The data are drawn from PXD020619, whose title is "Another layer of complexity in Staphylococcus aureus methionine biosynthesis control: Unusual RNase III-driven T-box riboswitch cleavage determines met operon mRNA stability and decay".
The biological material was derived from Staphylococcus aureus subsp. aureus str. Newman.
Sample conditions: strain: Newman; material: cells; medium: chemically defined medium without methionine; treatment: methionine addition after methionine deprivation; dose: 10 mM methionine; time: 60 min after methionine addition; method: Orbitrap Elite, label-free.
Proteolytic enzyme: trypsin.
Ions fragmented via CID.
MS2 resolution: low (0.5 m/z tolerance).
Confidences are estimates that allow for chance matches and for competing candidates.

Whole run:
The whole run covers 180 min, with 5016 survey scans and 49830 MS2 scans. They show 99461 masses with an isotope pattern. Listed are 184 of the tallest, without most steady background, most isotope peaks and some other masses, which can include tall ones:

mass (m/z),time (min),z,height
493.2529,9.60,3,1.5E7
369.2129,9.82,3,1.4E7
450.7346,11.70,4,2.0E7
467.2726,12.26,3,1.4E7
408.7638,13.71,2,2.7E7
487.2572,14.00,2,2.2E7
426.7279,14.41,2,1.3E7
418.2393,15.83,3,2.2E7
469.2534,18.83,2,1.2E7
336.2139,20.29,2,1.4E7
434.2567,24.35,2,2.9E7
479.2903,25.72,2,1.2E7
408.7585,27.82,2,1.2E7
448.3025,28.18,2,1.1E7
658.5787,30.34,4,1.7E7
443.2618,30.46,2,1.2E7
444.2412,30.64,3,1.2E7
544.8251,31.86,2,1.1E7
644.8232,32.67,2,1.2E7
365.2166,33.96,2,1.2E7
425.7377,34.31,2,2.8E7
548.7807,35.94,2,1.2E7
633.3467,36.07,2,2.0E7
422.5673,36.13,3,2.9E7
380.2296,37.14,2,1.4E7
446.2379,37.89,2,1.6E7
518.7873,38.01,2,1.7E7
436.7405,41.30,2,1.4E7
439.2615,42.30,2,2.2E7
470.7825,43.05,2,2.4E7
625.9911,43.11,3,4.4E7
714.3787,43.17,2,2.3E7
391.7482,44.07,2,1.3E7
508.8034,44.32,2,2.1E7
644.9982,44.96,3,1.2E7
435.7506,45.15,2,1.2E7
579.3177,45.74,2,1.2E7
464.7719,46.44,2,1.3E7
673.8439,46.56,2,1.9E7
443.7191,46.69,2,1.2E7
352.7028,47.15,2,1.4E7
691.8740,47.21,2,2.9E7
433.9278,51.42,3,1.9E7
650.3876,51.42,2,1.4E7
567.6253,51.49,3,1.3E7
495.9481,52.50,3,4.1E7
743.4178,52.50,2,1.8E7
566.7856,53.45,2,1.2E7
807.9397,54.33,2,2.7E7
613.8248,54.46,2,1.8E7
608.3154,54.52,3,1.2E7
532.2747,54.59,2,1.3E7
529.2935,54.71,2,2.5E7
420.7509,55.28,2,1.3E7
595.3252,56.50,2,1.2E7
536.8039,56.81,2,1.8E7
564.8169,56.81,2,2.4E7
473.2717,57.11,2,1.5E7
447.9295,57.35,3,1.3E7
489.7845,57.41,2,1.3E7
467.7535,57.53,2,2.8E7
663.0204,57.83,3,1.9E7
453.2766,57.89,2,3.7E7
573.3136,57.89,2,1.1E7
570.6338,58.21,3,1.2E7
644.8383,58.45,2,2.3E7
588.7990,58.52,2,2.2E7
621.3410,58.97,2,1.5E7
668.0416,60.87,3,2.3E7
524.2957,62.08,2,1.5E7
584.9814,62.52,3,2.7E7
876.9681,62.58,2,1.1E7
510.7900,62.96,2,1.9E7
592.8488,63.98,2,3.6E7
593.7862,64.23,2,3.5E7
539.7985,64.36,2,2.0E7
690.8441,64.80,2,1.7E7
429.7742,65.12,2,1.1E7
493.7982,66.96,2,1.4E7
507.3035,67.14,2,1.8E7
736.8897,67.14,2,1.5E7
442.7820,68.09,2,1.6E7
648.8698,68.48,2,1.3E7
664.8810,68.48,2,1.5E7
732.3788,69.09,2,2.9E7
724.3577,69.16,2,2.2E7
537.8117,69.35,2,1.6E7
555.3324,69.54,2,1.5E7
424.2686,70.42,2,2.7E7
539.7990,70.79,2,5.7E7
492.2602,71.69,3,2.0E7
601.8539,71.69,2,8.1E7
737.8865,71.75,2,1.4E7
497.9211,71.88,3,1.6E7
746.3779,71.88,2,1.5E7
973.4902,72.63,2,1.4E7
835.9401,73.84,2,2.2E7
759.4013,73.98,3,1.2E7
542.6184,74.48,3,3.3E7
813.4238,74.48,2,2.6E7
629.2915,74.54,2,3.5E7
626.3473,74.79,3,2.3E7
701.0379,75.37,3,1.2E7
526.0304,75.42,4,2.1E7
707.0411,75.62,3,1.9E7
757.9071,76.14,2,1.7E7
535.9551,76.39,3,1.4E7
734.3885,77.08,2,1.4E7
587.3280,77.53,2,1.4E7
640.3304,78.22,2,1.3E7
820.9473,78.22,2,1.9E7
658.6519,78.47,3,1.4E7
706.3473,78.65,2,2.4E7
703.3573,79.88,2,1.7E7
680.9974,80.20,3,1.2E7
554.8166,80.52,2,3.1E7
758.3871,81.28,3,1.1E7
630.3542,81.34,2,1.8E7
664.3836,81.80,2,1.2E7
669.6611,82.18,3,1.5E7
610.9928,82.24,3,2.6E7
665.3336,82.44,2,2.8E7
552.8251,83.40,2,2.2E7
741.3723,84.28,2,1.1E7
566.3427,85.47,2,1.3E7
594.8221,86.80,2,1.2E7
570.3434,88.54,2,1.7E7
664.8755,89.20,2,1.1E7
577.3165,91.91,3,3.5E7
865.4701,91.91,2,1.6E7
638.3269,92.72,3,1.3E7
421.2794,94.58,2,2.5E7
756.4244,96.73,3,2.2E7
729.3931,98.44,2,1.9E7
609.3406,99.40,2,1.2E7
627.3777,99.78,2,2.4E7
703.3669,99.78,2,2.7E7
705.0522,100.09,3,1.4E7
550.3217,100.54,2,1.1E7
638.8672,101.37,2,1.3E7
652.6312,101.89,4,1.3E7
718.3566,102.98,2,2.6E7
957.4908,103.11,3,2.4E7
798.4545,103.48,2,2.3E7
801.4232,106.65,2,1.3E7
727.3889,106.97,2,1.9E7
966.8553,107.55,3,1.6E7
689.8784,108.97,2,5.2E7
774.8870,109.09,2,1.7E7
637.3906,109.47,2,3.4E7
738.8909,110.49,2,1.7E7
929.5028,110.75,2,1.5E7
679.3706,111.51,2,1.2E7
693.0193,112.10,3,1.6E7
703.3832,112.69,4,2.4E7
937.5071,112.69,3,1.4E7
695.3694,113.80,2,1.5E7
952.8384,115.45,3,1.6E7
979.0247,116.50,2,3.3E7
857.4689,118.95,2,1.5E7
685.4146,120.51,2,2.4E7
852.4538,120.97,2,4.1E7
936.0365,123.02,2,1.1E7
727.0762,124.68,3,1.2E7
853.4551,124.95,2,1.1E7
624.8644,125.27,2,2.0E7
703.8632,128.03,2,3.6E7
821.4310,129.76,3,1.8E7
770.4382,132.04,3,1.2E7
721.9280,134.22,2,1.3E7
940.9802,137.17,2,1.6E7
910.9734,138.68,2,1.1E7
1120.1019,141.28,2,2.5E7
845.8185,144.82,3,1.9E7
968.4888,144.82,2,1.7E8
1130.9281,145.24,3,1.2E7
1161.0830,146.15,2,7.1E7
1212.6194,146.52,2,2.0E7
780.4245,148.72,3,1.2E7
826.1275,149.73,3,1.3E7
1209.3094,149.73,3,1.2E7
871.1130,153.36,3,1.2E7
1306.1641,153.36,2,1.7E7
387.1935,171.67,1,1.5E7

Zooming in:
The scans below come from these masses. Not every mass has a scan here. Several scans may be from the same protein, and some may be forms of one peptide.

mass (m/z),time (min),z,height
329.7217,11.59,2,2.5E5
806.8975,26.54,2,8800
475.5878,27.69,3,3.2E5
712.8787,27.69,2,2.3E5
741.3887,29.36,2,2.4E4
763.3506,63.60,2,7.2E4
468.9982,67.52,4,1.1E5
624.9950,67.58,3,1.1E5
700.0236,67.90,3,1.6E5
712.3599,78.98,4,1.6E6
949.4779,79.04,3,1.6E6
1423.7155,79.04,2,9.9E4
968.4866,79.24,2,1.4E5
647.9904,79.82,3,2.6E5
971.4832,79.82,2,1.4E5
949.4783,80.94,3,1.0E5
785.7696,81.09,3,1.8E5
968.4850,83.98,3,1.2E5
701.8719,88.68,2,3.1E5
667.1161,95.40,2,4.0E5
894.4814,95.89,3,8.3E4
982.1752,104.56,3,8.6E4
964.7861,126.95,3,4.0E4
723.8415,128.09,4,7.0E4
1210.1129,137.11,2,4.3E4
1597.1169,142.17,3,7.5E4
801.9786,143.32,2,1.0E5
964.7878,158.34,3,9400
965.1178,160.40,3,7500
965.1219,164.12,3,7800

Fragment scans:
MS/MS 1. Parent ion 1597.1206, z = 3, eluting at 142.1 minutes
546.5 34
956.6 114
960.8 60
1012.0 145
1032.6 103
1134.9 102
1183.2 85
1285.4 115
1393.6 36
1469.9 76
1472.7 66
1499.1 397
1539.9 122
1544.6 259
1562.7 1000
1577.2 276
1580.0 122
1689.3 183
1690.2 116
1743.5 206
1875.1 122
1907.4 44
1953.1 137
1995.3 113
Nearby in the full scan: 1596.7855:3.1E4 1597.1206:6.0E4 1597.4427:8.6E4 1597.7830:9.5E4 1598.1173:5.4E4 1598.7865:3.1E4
Top hit: unassigned

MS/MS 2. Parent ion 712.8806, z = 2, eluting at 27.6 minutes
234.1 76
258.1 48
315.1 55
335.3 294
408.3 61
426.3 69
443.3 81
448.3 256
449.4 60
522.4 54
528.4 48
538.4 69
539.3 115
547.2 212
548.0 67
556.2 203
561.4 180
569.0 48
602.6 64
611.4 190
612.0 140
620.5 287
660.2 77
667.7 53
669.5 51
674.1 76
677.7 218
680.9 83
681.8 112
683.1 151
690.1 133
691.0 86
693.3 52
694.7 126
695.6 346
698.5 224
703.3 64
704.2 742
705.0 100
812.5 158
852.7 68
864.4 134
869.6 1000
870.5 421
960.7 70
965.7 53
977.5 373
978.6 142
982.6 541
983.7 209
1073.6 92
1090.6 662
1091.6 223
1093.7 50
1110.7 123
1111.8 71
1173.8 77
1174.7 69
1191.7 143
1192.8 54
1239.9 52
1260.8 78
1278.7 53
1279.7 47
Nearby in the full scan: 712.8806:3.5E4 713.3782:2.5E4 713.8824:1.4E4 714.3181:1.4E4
Top hit: ANEQLGNHIITSK - 99%
Protein: cysteine desulfurase (NWMN_1524, A0A0H3KD37)
Identified fragments:
234.1 → y2
315.1 → b3
335.3 → y3
443.3 → b4
448.3 → y4
449.4 → y4 iso1
528.4 → a5
538.4 → b5-H2O
539.3 → b5-NH3
556.2 → b5 or y10(2+)
561.4 → y5
611.4 → y11-H2O(2+)
620.5 → y11(2+)
677.7 → y12(2+)
698.5 → y6
704.2 → parent-H2O(2+)
812.5 → y7
864.4 → b8
869.6 → y8
870.5 → y8 iso1
977.5 → b9
978.6 → b9 iso1
982.6 → y9
983.7 → y9 iso1
1073.6 → b10-NH3
1090.6 → b10
1091.6 → b10 iso1
1093.7 → y10-NH3
1110.7 → y10
1111.8 → y10 iso1
1191.7 → b11
1192.8 → b11 iso1
1260.8 → b12-H2O
1278.7 → b12
1279.7 → b12 iso1

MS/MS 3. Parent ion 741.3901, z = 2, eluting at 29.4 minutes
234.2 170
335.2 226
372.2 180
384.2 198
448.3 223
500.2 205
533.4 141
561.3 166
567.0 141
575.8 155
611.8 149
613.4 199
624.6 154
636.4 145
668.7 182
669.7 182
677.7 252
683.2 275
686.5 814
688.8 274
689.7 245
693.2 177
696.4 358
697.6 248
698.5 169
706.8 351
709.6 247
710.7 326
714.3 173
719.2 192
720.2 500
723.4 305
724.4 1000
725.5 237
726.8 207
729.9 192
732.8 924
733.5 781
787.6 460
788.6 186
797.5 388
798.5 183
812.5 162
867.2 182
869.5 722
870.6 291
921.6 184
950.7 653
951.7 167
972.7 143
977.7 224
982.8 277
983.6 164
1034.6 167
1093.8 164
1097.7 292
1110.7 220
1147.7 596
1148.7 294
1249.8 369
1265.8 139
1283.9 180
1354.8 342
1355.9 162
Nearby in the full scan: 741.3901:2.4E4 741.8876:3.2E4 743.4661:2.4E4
Relative to scan 2, the neutral mass is about 57.02 Da heavier. Recurring here: scan 2's y3, y4, y5, y7, y8, y9, y10 and y12(2+). Shifted by that mass: that scan's b3 to 372.2, b4 to 500.2, b8 to 921.6, b9 to 1034.6, b10 to 1147.7.
Top hit: (cam)-ANEQLGNHIITSK - 85%
Protein: cysteine desulfurase (NWMN_1524, A0A0H3KD37)
Identified fragments:
234.2 → y2
335.2 → y3
372.2 → b3
448.3 → y4
500.2 → b4
561.3 → y5
613.4 → b5
668.7 → b12(2+) or y12-H2O(2+)
677.7 → y12(2+)
732.8 → parent-H2O(2+)
812.5 → y7
869.5 → y8
870.6 → y8 iso1
921.6 → b8
982.8 → y9
983.6 → y9 iso1
1034.6 → b9
1093.8 → y10-NH3
1110.7 → y10
1147.7 → b10
1148.7 → b10 iso1

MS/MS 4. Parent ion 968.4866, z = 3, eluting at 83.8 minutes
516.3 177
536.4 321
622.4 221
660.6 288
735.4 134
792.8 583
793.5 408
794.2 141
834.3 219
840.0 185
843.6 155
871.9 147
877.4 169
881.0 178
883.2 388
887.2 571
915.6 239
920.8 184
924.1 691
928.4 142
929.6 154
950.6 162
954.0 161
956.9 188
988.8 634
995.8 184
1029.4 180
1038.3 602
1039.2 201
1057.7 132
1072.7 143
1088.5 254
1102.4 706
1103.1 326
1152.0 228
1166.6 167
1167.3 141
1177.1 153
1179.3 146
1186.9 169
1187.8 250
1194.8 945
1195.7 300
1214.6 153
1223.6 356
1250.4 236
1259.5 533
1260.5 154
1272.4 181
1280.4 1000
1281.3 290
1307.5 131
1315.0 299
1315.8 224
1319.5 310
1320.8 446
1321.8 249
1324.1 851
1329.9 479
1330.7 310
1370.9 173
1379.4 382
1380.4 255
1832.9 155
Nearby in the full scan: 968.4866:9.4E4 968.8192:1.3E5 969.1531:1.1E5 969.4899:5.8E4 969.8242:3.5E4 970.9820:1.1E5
Top hit: (cam)-SLEEGQKVEFDIVEGDRGEQAANVVK - 80%
Protein: Cold shock protein CspA (cspC, A0A0H3K7M2), if the peptide is right
Identified fragments:
516.3 → b4
536.4 → y10(2+)
622.4 → y12(2+)
660.6 → b11(2+)
735.4 → y20(3+)
792.8 → y15(2+)
840.0 → y23(3+)
883.2 → y24(3+)
915.6 → y9
920.8 → y25(3+)
924.1 → y17(2+)
928.4 → b8
988.8 → y18(2+)
1038.3 → y19(2+)
1057.7 → b9
1088.5 → b19(2+)
1102.4 → y20(2+)
1152.0 → b20(2+)
1187.8 → b21(2+)
1194.8 → y22(2+)
1259.5 → y23(2+)
1280.4 → b23(2+)
1319.5 → b11
1320.8 → b24-H2O(2+)
1324.1 → y24(2+)
1329.9 → b24(2+)
1379.4 → b25(2+)
1832.9 → b16

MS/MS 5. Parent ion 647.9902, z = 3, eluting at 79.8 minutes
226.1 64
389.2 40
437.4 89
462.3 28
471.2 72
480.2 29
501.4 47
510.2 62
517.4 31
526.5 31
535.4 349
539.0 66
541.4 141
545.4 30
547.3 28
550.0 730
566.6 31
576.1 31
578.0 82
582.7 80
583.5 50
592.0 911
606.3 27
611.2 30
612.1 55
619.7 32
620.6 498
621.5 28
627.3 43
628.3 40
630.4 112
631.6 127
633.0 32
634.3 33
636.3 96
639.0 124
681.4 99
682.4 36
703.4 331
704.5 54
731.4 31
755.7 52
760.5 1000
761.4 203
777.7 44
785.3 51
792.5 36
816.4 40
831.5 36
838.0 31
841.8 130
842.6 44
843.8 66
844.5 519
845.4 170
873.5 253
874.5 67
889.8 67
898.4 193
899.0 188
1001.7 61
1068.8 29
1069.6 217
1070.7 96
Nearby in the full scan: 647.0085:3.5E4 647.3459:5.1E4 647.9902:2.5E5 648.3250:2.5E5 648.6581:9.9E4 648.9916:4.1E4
Top hit: DHVTLDYPQLGGEQELK - 99%
Protein: cysteine desulfurase (NWMN_1524, A0A0H3KD37)
Identified fragments:
389.2 → y3
437.4 → y8(2+)
501.4 → y9(2+)
517.4 → y4
535.4 → b9(2+)
550.0 → y10(2+)
592.0 → b10(2+)
620.6 → b11(2+)
631.6 → y11(2+)
681.4 → b6
682.4 → b6 iso1
703.4 → y6
760.5 → y7
761.4 → y7 iso1
841.8 → b15(2+)
844.5 → b7
873.5 → y8
874.5 → y8 iso1
898.4 → b16(2+)
1001.7 → y9
1069.6 → b9
1070.7 → b9 iso1

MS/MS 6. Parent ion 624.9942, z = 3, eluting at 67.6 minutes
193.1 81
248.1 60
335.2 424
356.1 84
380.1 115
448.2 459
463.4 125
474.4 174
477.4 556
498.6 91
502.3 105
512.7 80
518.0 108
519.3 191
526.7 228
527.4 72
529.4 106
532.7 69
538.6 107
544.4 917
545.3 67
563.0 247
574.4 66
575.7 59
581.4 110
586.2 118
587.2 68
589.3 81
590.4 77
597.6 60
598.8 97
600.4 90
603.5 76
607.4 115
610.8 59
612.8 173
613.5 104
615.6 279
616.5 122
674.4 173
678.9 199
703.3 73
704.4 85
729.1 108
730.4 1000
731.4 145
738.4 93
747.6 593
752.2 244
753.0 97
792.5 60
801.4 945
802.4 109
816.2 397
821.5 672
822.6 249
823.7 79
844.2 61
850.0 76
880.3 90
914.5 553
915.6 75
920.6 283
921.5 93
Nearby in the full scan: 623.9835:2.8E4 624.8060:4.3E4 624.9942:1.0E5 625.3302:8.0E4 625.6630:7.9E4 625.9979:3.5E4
Top hit: IEHHSVLHVFEQLER - 99%
Protein: cysteine desulfurase (NWMN_1524, A0A0H3KD37)
Identified fragments:
380.1 → b3
477.4 → b8(2+)
526.7 → b9(2+)
529.4 → y8(2+)
544.4 → y13(3+)
600.4 → b10(2+)
674.4 → y5
678.9 → y11(2+)
703.3 → b6
729.1 → b12(2+)
747.6 → y12(2+)
816.2 → y13(2+)
821.5 → y6
822.6 → y6 iso1
850.0 → b14(2+)
920.6 → y7
921.5 → y7 iso1

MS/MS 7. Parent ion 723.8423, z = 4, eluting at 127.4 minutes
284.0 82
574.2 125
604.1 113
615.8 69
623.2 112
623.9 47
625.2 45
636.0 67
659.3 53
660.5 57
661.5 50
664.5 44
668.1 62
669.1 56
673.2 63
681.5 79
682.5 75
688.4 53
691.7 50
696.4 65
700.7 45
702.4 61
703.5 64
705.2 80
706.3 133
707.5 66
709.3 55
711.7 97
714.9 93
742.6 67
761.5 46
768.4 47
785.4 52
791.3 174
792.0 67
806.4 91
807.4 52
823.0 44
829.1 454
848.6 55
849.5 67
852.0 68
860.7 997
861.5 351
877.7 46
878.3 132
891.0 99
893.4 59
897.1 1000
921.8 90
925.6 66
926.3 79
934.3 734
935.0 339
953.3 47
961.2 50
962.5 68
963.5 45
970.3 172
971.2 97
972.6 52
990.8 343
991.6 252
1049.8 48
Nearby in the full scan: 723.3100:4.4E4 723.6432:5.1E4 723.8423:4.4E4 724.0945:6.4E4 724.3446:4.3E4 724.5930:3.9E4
Top hit: GFGFIEREDGSDVFVHFSAIAEDGYK - 99%
Protein: Cold shock protein CspA (cspC, A0A0H3K7M2)
Identified fragments:
791.3 → y21(3+)
792.0 → y14(2+)
897.1 → b16(2+) or y24(3+)
921.8 → y17(2+)
970.3 → b17(2+) or y18-H2O(2+)

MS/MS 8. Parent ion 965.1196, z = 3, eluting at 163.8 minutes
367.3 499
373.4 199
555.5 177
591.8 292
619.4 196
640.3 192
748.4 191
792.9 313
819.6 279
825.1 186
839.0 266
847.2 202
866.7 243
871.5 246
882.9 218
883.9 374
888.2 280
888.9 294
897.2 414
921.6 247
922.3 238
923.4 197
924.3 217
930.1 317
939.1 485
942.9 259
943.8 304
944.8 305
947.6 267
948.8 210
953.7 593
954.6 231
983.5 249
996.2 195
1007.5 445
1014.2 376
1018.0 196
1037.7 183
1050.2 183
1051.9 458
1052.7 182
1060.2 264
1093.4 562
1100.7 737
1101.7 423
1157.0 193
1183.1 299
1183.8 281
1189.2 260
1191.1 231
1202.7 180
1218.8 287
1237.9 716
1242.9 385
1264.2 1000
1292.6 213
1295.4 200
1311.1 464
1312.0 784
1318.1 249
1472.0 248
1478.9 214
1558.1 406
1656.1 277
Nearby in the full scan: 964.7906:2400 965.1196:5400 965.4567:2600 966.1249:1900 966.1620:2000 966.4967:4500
Top hit: none found

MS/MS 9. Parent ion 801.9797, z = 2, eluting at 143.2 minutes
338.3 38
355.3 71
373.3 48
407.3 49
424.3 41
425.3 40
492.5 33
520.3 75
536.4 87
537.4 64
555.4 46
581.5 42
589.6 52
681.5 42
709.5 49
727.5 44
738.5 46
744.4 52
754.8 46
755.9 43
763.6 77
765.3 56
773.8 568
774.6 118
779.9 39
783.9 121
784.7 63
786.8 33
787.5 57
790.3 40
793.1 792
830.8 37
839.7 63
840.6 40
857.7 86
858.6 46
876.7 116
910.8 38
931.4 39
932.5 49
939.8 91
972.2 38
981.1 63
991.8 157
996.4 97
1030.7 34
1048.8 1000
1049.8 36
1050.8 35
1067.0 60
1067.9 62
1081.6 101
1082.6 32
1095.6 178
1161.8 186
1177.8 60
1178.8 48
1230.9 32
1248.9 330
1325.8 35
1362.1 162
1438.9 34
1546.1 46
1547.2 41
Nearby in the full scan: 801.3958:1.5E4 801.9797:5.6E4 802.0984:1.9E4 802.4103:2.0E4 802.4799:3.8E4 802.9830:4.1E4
Top hit: QLLSIGDLNLYLLK - 99%
Protein: Phage protein (CNH36_05710, A0A2W2Z312)
Identified fragments:
338.3 → b3-NH3
355.3 → b3
373.3 → y3
424.3 → b4-H2O
536.4 → y4
555.4 → b5
581.5 → y10(2+)
681.5 → y12(2+)
709.5 → b7-H2O
727.5 → b7
763.6 → y6
793.1 → parent-H2O(2+)
840.6 → b8
876.7 → y7
991.8 → y8
1030.7 → y9-H2O
1048.8 → y9
1067.9 → b10
1161.8 → y10
1248.9 → y11
1325.8 → b12-H2O
1362.1 → y12

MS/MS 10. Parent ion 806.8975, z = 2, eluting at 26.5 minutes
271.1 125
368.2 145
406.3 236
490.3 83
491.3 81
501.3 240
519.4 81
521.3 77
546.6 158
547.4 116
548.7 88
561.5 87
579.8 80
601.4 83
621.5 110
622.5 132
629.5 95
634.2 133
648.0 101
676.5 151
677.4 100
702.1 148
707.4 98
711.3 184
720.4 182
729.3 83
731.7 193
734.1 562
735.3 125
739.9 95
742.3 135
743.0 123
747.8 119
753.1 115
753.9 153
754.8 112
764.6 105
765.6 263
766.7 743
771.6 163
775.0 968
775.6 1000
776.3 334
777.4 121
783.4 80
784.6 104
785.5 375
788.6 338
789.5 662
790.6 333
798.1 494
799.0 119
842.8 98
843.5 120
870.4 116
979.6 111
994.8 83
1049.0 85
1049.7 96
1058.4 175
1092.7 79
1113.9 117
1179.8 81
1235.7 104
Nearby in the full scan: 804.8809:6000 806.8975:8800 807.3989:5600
Top hit: NRDDNNIHLM(ox)NLK - 50%; or NRDDNNIHLM(ox)NIK - 50%
Protein: cysteine desulfurase (NWMN_1524, A0A0H3KD37)
Identified fragments for the first candidate:
271.1 → b2
368.2 → b3-H2O
501.3 → b4
521.3 → y4
711.3 → b6-H2O
729.3 → b6
734.1 → b12(2+)
771.6 → y6
798.1 → parent-H2O(2+)
979.6 → b8
1092.7 → b9

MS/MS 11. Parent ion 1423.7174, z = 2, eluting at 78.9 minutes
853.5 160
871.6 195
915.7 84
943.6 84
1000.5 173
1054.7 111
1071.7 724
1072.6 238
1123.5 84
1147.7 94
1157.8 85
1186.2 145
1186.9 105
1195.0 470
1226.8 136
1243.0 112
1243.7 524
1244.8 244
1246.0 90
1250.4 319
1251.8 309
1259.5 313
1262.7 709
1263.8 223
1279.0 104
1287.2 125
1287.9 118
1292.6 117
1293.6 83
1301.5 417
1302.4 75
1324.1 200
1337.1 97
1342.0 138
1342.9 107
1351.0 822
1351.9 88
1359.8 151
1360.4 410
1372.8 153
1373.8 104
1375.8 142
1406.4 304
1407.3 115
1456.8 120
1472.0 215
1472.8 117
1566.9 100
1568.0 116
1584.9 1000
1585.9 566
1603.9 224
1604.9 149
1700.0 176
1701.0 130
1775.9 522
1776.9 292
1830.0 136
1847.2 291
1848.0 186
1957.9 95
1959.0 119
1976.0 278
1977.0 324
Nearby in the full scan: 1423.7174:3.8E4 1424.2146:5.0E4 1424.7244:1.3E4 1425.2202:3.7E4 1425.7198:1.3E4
Top hit: SLEEGQKVEFDIVEGDRGEQAANVVK - 99%
Protein: Cold shock protein CspA (cspC, A0A0H3K7M2)
Identified fragments:
853.5 → b8-H2O
871.6 → b8
915.7 → y9
1000.5 → b9
1054.7 → y10-NH3
1071.7 → y10
1072.6 → y10 iso1
1147.7 → b10
1195.0 → y22(2+) or b22(2+)
1226.8 → y12-NH3
1243.7 → y12
1250.4 → y23-H2O(2+)
1251.8 → b23(2+)
1259.5 → y23(2+)
1262.7 → b11
1263.8 → b11 iso1
1301.5 → b24(2+)
1351.0 → b25(2+)
1372.8 → y13
1373.8 → y13 iso1
1375.8 → b12
1456.8 → b13-H2O
1472.0 → y14
1472.8 → y14 iso1
1566.9 → y15-H2O
1584.9 → y15
1585.9 → y15 iso1
1603.9 → b14
1604.9 → b14 iso1
1700.0 → y16
1701.0 → y16 iso1
1775.9 → b16
1776.9 → b16 iso1
1830.0 → y17-NH3
1847.2 → y17
1848.0 → y17 iso1
1976.0 → y18
1977.0 → y18 iso1

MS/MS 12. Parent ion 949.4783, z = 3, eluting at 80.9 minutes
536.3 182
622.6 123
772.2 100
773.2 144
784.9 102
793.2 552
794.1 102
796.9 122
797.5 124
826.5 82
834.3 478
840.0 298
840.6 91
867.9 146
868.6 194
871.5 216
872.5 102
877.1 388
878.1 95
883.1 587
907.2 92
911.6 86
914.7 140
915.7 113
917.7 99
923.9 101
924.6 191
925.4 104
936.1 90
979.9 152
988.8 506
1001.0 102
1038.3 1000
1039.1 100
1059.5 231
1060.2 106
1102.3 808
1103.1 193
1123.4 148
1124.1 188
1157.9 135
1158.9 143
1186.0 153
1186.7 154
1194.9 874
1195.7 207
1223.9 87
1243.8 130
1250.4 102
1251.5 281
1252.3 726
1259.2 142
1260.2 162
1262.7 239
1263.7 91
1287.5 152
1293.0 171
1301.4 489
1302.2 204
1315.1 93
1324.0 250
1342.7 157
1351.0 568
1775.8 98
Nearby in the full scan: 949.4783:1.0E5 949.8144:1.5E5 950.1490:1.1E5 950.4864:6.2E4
The same neutral mass as scan 11, in a different charge state, but 2 min later. Recurring here: scan 11's b8, b11, b16, b23(2+), b24(2+), b25(2+), y12 and y23(2+).
Top hit: SLEEGQKVEFDIVEGDRGEQAANVVK - 99%
Protein: Cold shock protein CspA (cspC, A0A0H3K7M2)
Identified fragments:
536.3 → y10(2+)
622.6 → y12(2+)
773.2 → b21(3+)
793.2 → y15(2+)
796.9 → b22(3+) or y22(3+)
840.0 → y23(3+)
867.9 → b24(3+)
871.5 → b8
872.5 → b8 iso1
883.1 → y24(3+)
923.9 → y17(2+)
988.8 → y18(2+)
1038.3 → y19(2+)
1059.5 → b19(2+)
1102.3 → y20(2+)
1186.7 → y11
1194.9 → y22(2+) or b22(2+)
1243.8 → y12
1251.5 → b23(2+)
1259.2 → y23(2+)
1262.7 → b11
1263.7 → b11 iso1
1301.4 → b24(2+)
1324.0 → y24(2+)
1351.0 → b25(2+)
1775.8 → b16

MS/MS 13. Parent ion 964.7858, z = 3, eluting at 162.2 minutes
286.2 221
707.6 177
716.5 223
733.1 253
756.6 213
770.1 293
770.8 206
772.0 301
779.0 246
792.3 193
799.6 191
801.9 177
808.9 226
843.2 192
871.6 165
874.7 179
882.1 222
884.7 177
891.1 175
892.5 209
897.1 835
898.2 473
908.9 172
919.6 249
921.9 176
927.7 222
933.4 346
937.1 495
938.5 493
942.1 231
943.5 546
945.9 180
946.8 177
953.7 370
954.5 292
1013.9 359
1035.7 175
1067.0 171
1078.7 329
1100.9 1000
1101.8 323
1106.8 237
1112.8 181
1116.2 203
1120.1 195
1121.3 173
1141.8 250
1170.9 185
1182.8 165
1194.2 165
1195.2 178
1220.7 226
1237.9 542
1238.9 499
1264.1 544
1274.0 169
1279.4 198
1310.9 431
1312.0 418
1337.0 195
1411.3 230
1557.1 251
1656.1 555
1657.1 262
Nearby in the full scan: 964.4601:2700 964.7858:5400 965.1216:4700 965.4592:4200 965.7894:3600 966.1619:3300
Top hit: GFGFIEREDGSDVFVHFSAIAEDGYK - 90%
Protein: Cold shock protein CspA (cspC, A0A0H3K7M2)
Identified fragments:
770.1 → b14-H2O(2+)
779.0 → b14(2+)
792.3 → y14(2+)
843.2 → b23(3+)
897.1 → b16(2+) or y24(3+)
921.9 → y17(2+)
953.7 → y9
1100.9 → y10
1101.8 → y10 iso1
1112.8 → y20-H2O(2+)
1141.8 → b21(2+)
1237.9 → y11
1238.9 → y11 iso1
1264.1 → b23(2+)
1310.9 → b12
1312.0 → b12 iso1
1337.0 → y12
1557.1 → b14
1656.1 → b15
1657.1 → b15 iso1

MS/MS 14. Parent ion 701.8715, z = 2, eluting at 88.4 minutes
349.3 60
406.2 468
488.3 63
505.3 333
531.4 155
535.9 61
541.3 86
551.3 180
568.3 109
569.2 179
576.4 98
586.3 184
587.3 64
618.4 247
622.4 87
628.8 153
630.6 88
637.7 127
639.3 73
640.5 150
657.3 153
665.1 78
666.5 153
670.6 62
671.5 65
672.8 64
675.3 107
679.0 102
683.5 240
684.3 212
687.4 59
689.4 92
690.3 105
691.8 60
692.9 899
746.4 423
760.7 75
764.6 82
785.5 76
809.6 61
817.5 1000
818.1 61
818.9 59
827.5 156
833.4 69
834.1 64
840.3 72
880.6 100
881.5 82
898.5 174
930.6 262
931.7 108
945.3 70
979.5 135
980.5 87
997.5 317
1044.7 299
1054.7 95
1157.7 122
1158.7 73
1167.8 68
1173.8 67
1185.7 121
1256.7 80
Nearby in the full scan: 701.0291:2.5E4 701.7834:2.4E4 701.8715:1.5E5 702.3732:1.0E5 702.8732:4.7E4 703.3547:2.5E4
Top hit: AGTENLAQIVGMAK - 99%
Protein: cysteine desulfurase (NWMN_1524, A0A0H3KD37)
Identified fragments:
349.3 → y3
406.2 → y4
488.3 → y5-NH3
505.3 → y5
568.3 → b6-H2O
569.2 → b6-NH3
586.3 → b6
618.4 → y6
639.3 → b7-H2O
657.3 → b7
666.5 → y13(2+)
692.9 → parent-H2O(2+)
746.4 → y7
785.5 → b8
817.5 → y8
880.6 → b9-H2O
898.5 → b9
930.6 → y9
931.7 → y9 iso1
979.5 → b10-H2O
997.5 → b10
1044.7 → y10
1054.7 → b11
1157.7 → a12
1173.8 → y11
1185.7 → b12

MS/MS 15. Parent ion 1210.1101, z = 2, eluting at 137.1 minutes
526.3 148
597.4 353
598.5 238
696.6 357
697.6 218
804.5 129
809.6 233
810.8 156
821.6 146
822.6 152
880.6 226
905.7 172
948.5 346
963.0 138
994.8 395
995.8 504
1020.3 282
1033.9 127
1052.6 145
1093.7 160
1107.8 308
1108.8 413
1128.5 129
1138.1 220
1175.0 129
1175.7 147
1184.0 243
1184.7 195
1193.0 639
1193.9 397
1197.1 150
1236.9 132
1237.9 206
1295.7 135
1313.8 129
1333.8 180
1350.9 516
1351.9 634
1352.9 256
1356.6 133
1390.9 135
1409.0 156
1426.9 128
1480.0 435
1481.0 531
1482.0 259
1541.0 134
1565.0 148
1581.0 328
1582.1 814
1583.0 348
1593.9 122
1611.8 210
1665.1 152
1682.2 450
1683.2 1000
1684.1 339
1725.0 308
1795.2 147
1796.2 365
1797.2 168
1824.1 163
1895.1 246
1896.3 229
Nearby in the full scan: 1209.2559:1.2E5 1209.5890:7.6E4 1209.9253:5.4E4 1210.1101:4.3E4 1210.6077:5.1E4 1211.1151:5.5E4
Top hit: FSFNELTTENEINAIVAEIHK - 99%
Protein: cysteine desulfurase (NWMN_1524, A0A0H3KD37)
Identified fragments:
526.3 → y4
597.4 → y5
696.6 → y6
809.6 → y7
810.8 → y7 iso1
821.6 → b7-H2O
822.6 → b7-NH3
880.6 → y8
994.8 → y9
1052.6 → b9-NH3
1107.8 → y10
1236.9 → y11
1295.7 → b11-NH3
1333.8 → y12-NH3
1350.9 → y12
1480.0 → y13
1581.0 → y14
1593.9 → b14-NH3
1682.2 → y15
1795.2 → y16

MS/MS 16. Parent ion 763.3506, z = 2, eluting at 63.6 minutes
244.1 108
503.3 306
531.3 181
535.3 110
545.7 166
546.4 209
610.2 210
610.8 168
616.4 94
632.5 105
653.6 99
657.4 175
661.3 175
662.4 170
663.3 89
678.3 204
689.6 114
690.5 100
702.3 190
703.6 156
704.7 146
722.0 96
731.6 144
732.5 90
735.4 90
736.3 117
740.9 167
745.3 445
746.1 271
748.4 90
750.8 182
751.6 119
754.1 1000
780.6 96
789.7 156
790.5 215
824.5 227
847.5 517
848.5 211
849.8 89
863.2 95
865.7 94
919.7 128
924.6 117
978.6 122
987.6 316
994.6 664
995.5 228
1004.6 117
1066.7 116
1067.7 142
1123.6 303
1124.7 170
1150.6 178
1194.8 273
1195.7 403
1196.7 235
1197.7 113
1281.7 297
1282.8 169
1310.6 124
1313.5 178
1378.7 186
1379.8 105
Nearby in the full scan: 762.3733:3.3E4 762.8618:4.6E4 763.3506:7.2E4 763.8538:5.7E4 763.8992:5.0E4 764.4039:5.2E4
Top hit: VIYYYYDEAGNR - 99%
Protein: Phage protein (CNH36_05710, A0A2W2Z312)
Identified fragments:
546.4 → y5
657.4 → y10(2+)
661.3 → y6
702.3 → b5
754.1 → parent-H2O(2+)
824.5 → y7
847.5 → b6-H2O
848.5 → b6-H2O iso1
865.7 → b6
987.6 → y8
1150.6 → y9
1313.5 → y10

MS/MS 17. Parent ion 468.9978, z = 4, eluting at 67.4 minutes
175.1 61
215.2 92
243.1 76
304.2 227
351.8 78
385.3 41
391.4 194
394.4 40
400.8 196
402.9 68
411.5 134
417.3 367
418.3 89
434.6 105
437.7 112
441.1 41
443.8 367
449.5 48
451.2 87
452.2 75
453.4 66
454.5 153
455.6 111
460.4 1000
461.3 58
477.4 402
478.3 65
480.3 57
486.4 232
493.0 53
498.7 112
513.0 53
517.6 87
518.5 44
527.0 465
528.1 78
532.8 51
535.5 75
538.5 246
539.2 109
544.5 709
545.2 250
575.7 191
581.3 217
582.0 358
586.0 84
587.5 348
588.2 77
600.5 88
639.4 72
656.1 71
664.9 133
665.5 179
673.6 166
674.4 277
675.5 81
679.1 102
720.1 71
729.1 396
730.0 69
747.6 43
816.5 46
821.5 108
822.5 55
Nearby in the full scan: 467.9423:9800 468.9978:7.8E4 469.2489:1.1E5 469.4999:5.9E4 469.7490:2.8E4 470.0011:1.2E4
Same neutral mass as scan 6, in a different charge state and at about the same time. Recurring here: scan 6's b9(2+), b10(2+), b12(2+), y5, y6, y11(2+), y12(2+) and y13(3+).
Top hit: IEHHSVLHVFEQLER - 99%
Protein: cysteine desulfurase (NWMN_1524, A0A0H3KD37)
Identified fragments:
175.1 → y1
215.2 → a2
243.1 → b2
304.2 → y2
400.8 → b10(3+)
411.5 → y6(2+)
417.3 → y3
418.3 → y3 iso1
443.8 → b11(3+)
477.4 → b8(2+)
486.4 → b12(3+)
527.0 → b9(2+)
544.5 → y13(3+)
586.0 → y9(2+)
587.5 → y14(3+)
600.5 → b10(2+)
664.9 → b11(2+)
674.4 → y5
675.5 → y5 iso1
679.1 → y11(2+)
729.1 → b12(2+)
747.6 → y12(2+)
816.5 → b7
821.5 → y6
822.5 → y6 iso1

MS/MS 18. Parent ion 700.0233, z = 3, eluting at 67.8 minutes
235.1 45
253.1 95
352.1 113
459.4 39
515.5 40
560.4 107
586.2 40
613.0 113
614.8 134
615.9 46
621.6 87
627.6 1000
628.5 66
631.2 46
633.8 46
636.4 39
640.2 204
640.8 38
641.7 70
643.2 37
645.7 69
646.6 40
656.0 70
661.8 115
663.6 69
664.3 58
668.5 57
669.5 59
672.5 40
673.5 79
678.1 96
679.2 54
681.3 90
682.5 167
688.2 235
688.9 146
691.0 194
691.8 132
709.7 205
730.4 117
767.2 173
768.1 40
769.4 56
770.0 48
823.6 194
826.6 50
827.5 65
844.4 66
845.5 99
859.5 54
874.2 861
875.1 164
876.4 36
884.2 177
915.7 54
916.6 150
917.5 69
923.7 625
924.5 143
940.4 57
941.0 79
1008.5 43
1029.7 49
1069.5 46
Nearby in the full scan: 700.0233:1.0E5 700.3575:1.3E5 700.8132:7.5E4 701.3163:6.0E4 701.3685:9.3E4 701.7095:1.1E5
Compared with scan 5, the neutral mass is about 156.10 Da heavier. Recurring here: scan 5's b6, b7 and b9. Shifted by that mass, divided by the ion's charge: that scan's y4 to 673.5 (y5 here), y6 to 859.5 (y7 here), y7 to 916.6 (y8 here), y8 to 1029.7 (y9 here), y8(2+) to 515.5 (y9(2+) here).
Top hit: DHVTLDYPQLGGEQELKR - 99%
Protein: cysteine desulfurase (NWMN_1524, A0A0H3KD37)
Identified fragments:
235.1 → b2-H2O
253.1 → b2
352.1 → b3
515.5 → y9(2+)
627.6 → y11(2+)
661.8 → y17(3+)
673.5 → y5
681.3 → b6
709.7 → y12(2+)
767.2 → y13(2+)
823.6 → y14(2+)
844.4 → b7
859.5 → y7
874.2 → y15(2+)
916.6 → y8
917.5 → y8 iso1
923.7 → y16(2+)
1029.7 → y9
1069.5 → b9

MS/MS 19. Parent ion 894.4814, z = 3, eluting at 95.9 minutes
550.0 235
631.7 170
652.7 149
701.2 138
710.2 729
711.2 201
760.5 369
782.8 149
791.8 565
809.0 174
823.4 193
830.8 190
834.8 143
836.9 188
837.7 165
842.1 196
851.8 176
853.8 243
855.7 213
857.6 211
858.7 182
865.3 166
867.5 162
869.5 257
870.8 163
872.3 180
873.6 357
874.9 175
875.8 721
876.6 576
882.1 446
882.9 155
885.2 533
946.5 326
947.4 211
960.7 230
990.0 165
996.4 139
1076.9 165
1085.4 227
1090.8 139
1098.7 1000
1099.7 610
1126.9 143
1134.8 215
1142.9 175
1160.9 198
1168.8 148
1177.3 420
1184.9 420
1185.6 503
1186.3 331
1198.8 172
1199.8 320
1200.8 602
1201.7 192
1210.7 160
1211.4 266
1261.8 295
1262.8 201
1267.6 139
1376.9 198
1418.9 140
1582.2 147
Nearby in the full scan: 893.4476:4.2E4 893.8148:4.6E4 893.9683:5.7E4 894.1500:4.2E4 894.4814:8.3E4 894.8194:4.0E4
Top hit: GVGALLVKDHVTLDYPQ(deam)LGGEQELK isolated at M+1 - 55%; or GVGALLVKDHVTLDYPQLGGEQELK isolated at M+2 - 20%
Protein: cysteine desulfurase (NWMN_1524, A0A0H3KD37), if the peptide is right
Identified fragments for the first candidate:
652.7 → b13(2+)
701.2 → b14-H2O(2+)
710.2 → b14(2+)
760.5 → y7
782.8 → b15-H2O(2+)
791.8 → b15(2+)
823.4 → y22(3+)
853.8 → b9
873.6 → y8
990.0 → b19(2+)
1198.8 → y21(2+)
1211.4 → b23(2+)
1267.6 → b24(2+)
1418.9 → b14
1582.2 → b15

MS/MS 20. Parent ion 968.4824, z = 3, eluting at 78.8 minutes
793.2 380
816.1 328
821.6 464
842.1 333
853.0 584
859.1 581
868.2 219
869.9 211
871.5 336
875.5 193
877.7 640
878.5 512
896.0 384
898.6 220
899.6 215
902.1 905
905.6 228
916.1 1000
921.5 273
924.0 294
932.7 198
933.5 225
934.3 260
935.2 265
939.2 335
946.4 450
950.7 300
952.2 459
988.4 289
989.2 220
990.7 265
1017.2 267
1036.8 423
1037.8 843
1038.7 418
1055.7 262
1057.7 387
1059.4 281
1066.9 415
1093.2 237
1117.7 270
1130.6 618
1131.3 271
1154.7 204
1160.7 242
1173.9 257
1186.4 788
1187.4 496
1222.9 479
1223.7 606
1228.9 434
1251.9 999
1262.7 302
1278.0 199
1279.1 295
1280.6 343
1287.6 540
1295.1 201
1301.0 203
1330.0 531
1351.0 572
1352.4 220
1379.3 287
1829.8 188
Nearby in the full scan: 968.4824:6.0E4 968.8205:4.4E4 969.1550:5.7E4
Top hit: SLEEGQKVEFDIVEGD(cam)RGEQAANVVK - 25%; or SLEEGQKVEFDIVEGDRGE(cam)QAANVVK - 20%; or SLEEGQK(cam)VEFDIVEGDRGEQAANVVK - 10%; or SLEEGQKVEFDIVE(cam)GDRGEQAANVVK - 10%
Protein: Cold shock protein CspA (cspC, A0A0H3K7M2), if the peptide is right
Identified fragments for the first candidate:
816.1 → y22(3+) or b22(3+)
821.6 → y15(2+)
859.1 → y23(3+)
871.5 → b8
898.6 → y9-NH3
902.1 → y24(3+)
1017.2 → y18(2+)
1066.9 → y19(2+)
1130.6 → y20(2+)
1222.9 → b22(2+) or y22(2+)
1262.7 → b11
1280.6 → b23(2+)
1287.6 → y23(2+)
1330.0 → b24(2+)
1352.4 → y24(2+)
1379.3 → b25(2+)

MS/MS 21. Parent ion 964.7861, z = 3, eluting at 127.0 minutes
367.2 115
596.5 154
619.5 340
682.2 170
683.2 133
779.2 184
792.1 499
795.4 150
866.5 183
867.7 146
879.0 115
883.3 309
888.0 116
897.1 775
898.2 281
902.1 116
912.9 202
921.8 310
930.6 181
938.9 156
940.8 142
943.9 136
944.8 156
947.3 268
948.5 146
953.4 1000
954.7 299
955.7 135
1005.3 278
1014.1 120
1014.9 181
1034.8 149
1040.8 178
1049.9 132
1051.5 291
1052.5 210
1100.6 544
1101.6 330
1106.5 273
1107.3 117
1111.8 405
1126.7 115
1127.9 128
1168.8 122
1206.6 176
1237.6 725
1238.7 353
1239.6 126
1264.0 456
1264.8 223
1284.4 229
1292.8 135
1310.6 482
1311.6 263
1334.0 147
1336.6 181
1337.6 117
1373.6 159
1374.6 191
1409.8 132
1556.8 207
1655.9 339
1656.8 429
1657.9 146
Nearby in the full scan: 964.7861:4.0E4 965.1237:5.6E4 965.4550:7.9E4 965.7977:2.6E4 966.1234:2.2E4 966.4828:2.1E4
Same precursor as scan 13, but 35 min earlier. Shared peaks include scan 13's b15, b23(2+), y9, y10, y11, y12, y14(2+) and y17(2+).
Top hit: GFGFIEREDGSDVFVHFSAIAEDGYK - 90%
Protein: Cold shock protein CspA (cspC, A0A0H3K7M2)
Identified fragments:
367.2 → y3
619.5 → y11(2+)
682.2 → y6
779.2 → b14(2+)
792.1 → y14(2+)
795.4 → y7
866.5 → y8
888.0 → b16-H2O(2+)
897.1 → b16(2+)
921.8 → y17(2+)
953.4 → y9
1014.1 → b18(2+)
1049.9 → b19(2+)
1051.5 → b9
1052.5 → b9 iso1
1100.6 → y10
1101.6 → y10 iso1
1106.5 → b20(2+)
1237.6 → y11
1238.7 → y11 iso1
1264.0 → b23(2+)
1310.6 → b12
1311.6 → b12 iso1
1336.6 → y12
1337.6 → y12 iso1
1373.6 → b25(2+)
1556.8 → b14
1655.9 → b15
1656.8 → b15 iso1

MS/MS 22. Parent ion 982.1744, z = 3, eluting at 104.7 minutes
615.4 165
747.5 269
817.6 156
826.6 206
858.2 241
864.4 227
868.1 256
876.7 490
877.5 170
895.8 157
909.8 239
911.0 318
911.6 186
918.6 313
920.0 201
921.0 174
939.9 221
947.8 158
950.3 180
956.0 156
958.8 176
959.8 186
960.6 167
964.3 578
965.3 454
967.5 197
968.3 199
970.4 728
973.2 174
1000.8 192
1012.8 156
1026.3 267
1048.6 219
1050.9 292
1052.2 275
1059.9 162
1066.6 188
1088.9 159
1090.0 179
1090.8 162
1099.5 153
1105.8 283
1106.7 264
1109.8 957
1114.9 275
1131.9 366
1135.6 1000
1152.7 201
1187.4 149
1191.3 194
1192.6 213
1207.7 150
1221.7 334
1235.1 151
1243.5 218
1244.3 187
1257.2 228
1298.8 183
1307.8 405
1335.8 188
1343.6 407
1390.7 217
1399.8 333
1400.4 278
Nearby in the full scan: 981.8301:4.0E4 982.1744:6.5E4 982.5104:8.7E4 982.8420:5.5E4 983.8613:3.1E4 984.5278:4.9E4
Top hit: no peptide assigned

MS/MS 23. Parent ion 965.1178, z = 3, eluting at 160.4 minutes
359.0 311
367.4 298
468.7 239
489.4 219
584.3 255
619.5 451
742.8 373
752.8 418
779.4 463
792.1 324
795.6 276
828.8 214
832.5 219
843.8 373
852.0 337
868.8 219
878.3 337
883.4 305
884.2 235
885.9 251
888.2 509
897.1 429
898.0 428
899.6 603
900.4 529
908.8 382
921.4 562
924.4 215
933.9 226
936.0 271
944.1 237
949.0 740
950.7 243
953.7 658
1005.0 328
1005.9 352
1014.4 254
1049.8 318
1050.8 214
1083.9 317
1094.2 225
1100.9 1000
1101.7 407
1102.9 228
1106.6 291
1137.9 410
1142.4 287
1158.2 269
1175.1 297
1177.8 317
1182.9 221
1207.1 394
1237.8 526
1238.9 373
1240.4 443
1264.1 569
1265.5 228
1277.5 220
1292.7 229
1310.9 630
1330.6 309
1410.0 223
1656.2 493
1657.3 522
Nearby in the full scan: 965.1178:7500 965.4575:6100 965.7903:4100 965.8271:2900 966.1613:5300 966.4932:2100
Top hit: no reliable match

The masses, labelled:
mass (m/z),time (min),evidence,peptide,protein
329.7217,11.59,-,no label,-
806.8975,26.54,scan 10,NRDDNNIHLM(ox)NLK (I or L uncertain),cysteine desulfurase (A0A0H3KD37)
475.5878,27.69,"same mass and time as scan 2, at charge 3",ANEQLGNHIITSK,cysteine desulfurase (A0A0H3KD37)
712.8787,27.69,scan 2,ANEQLGNHIITSK,cysteine desulfurase (A0A0H3KD37)
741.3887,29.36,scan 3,(cam)-ANEQLGNHIITSK,cysteine desulfurase (A0A0H3KD37)
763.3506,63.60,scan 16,VIYYYYDEAGNR,Phage protein (A0A2W2Z312)
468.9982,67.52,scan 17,IEHHSVLHVFEQLER,cysteine desulfurase (A0A0H3KD37)
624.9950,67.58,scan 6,IEHHSVLHVFEQLER,cysteine desulfurase (A0A0H3KD37)
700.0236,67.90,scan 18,DHVTLDYPQLGGEQELKR,cysteine desulfurase (A0A0H3KD37)
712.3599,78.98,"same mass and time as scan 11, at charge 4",SLEEGQKVEFDIVEGDRGEQAANVVK,cspC
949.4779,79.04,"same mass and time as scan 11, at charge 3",SLEEGQKVEFDIVEGDRGEQAANVVK,cspC
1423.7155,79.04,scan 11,SLEEGQKVEFDIVEGDRGEQAANVVK,cspC
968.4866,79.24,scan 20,SLEEGQKVEFDIVEGD(cam)RGEQAANVVK (only a guess),"cspC, if the peptide is right"
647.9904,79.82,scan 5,DHVTLDYPQLGGEQELK,cysteine desulfurase (A0A0H3KD37)
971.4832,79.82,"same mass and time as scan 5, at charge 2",DHVTLDYPQLGGEQELK,cysteine desulfurase (A0A0H3KD37)
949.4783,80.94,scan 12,SLEEGQKVEFDIVEGDRGEQAANVVK,cspC
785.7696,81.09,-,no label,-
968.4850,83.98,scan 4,(cam)-SLEEGQKVEFDIVEGDRGEQAANVVK (uncertain),"cspC, if the peptide is right"
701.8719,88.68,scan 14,AGTENLAQIVGMAK,cysteine desulfurase (A0A0H3KD37)
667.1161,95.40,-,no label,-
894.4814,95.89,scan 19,GVGALLVKDHVTLDYPQ(deam)LGGEQELK isolated at M+1 (uncertain),"cysteine desulfurase (A0A0H3KD37), if the peptide is right"
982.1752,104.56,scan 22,no label,-
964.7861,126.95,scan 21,GFGFIEREDGSDVFVHFSAIAEDGYK,cspC
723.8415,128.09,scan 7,GFGFIEREDGSDVFVHFSAIAEDGYK,cspC
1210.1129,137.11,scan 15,FSFNELTTENEINAIVAEIHK,cysteine desulfurase (A0A0H3KD37)
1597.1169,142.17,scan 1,no label,-
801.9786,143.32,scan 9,QLLSIGDLNLYLLK,Phage protein (A0A2W2Z312)
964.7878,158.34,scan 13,GFGFIEREDGSDVFVHFSAIAEDGYK,cspC
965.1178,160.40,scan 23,no label,-
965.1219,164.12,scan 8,no label,-

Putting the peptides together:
- Scans 2, 3, 5, 6, 10, 14, 15, 17 and 18: 7 peptides of cysteine desulfurase (NWMN_1524, A0A0H3KD37). These scans cover residues 84-111, 215-232, 234-247, 255-267 and 351-371 of its 380 residues. Scan 19 may belong here too.
- Scans 7, 11, 12, 13 and 21: 2 peptides of Cold shock protein CspA (cspC, A0A0H3K7M2). These scans cover residues 14-65 of its 66 residues. Scans 4 and 20 may belong here too.
- Scans 9 and 16: 2 peptides of Phage protein (CNH36_05710, A0A2W2Z312). These scans cover residues 8-33 of its 64 residues.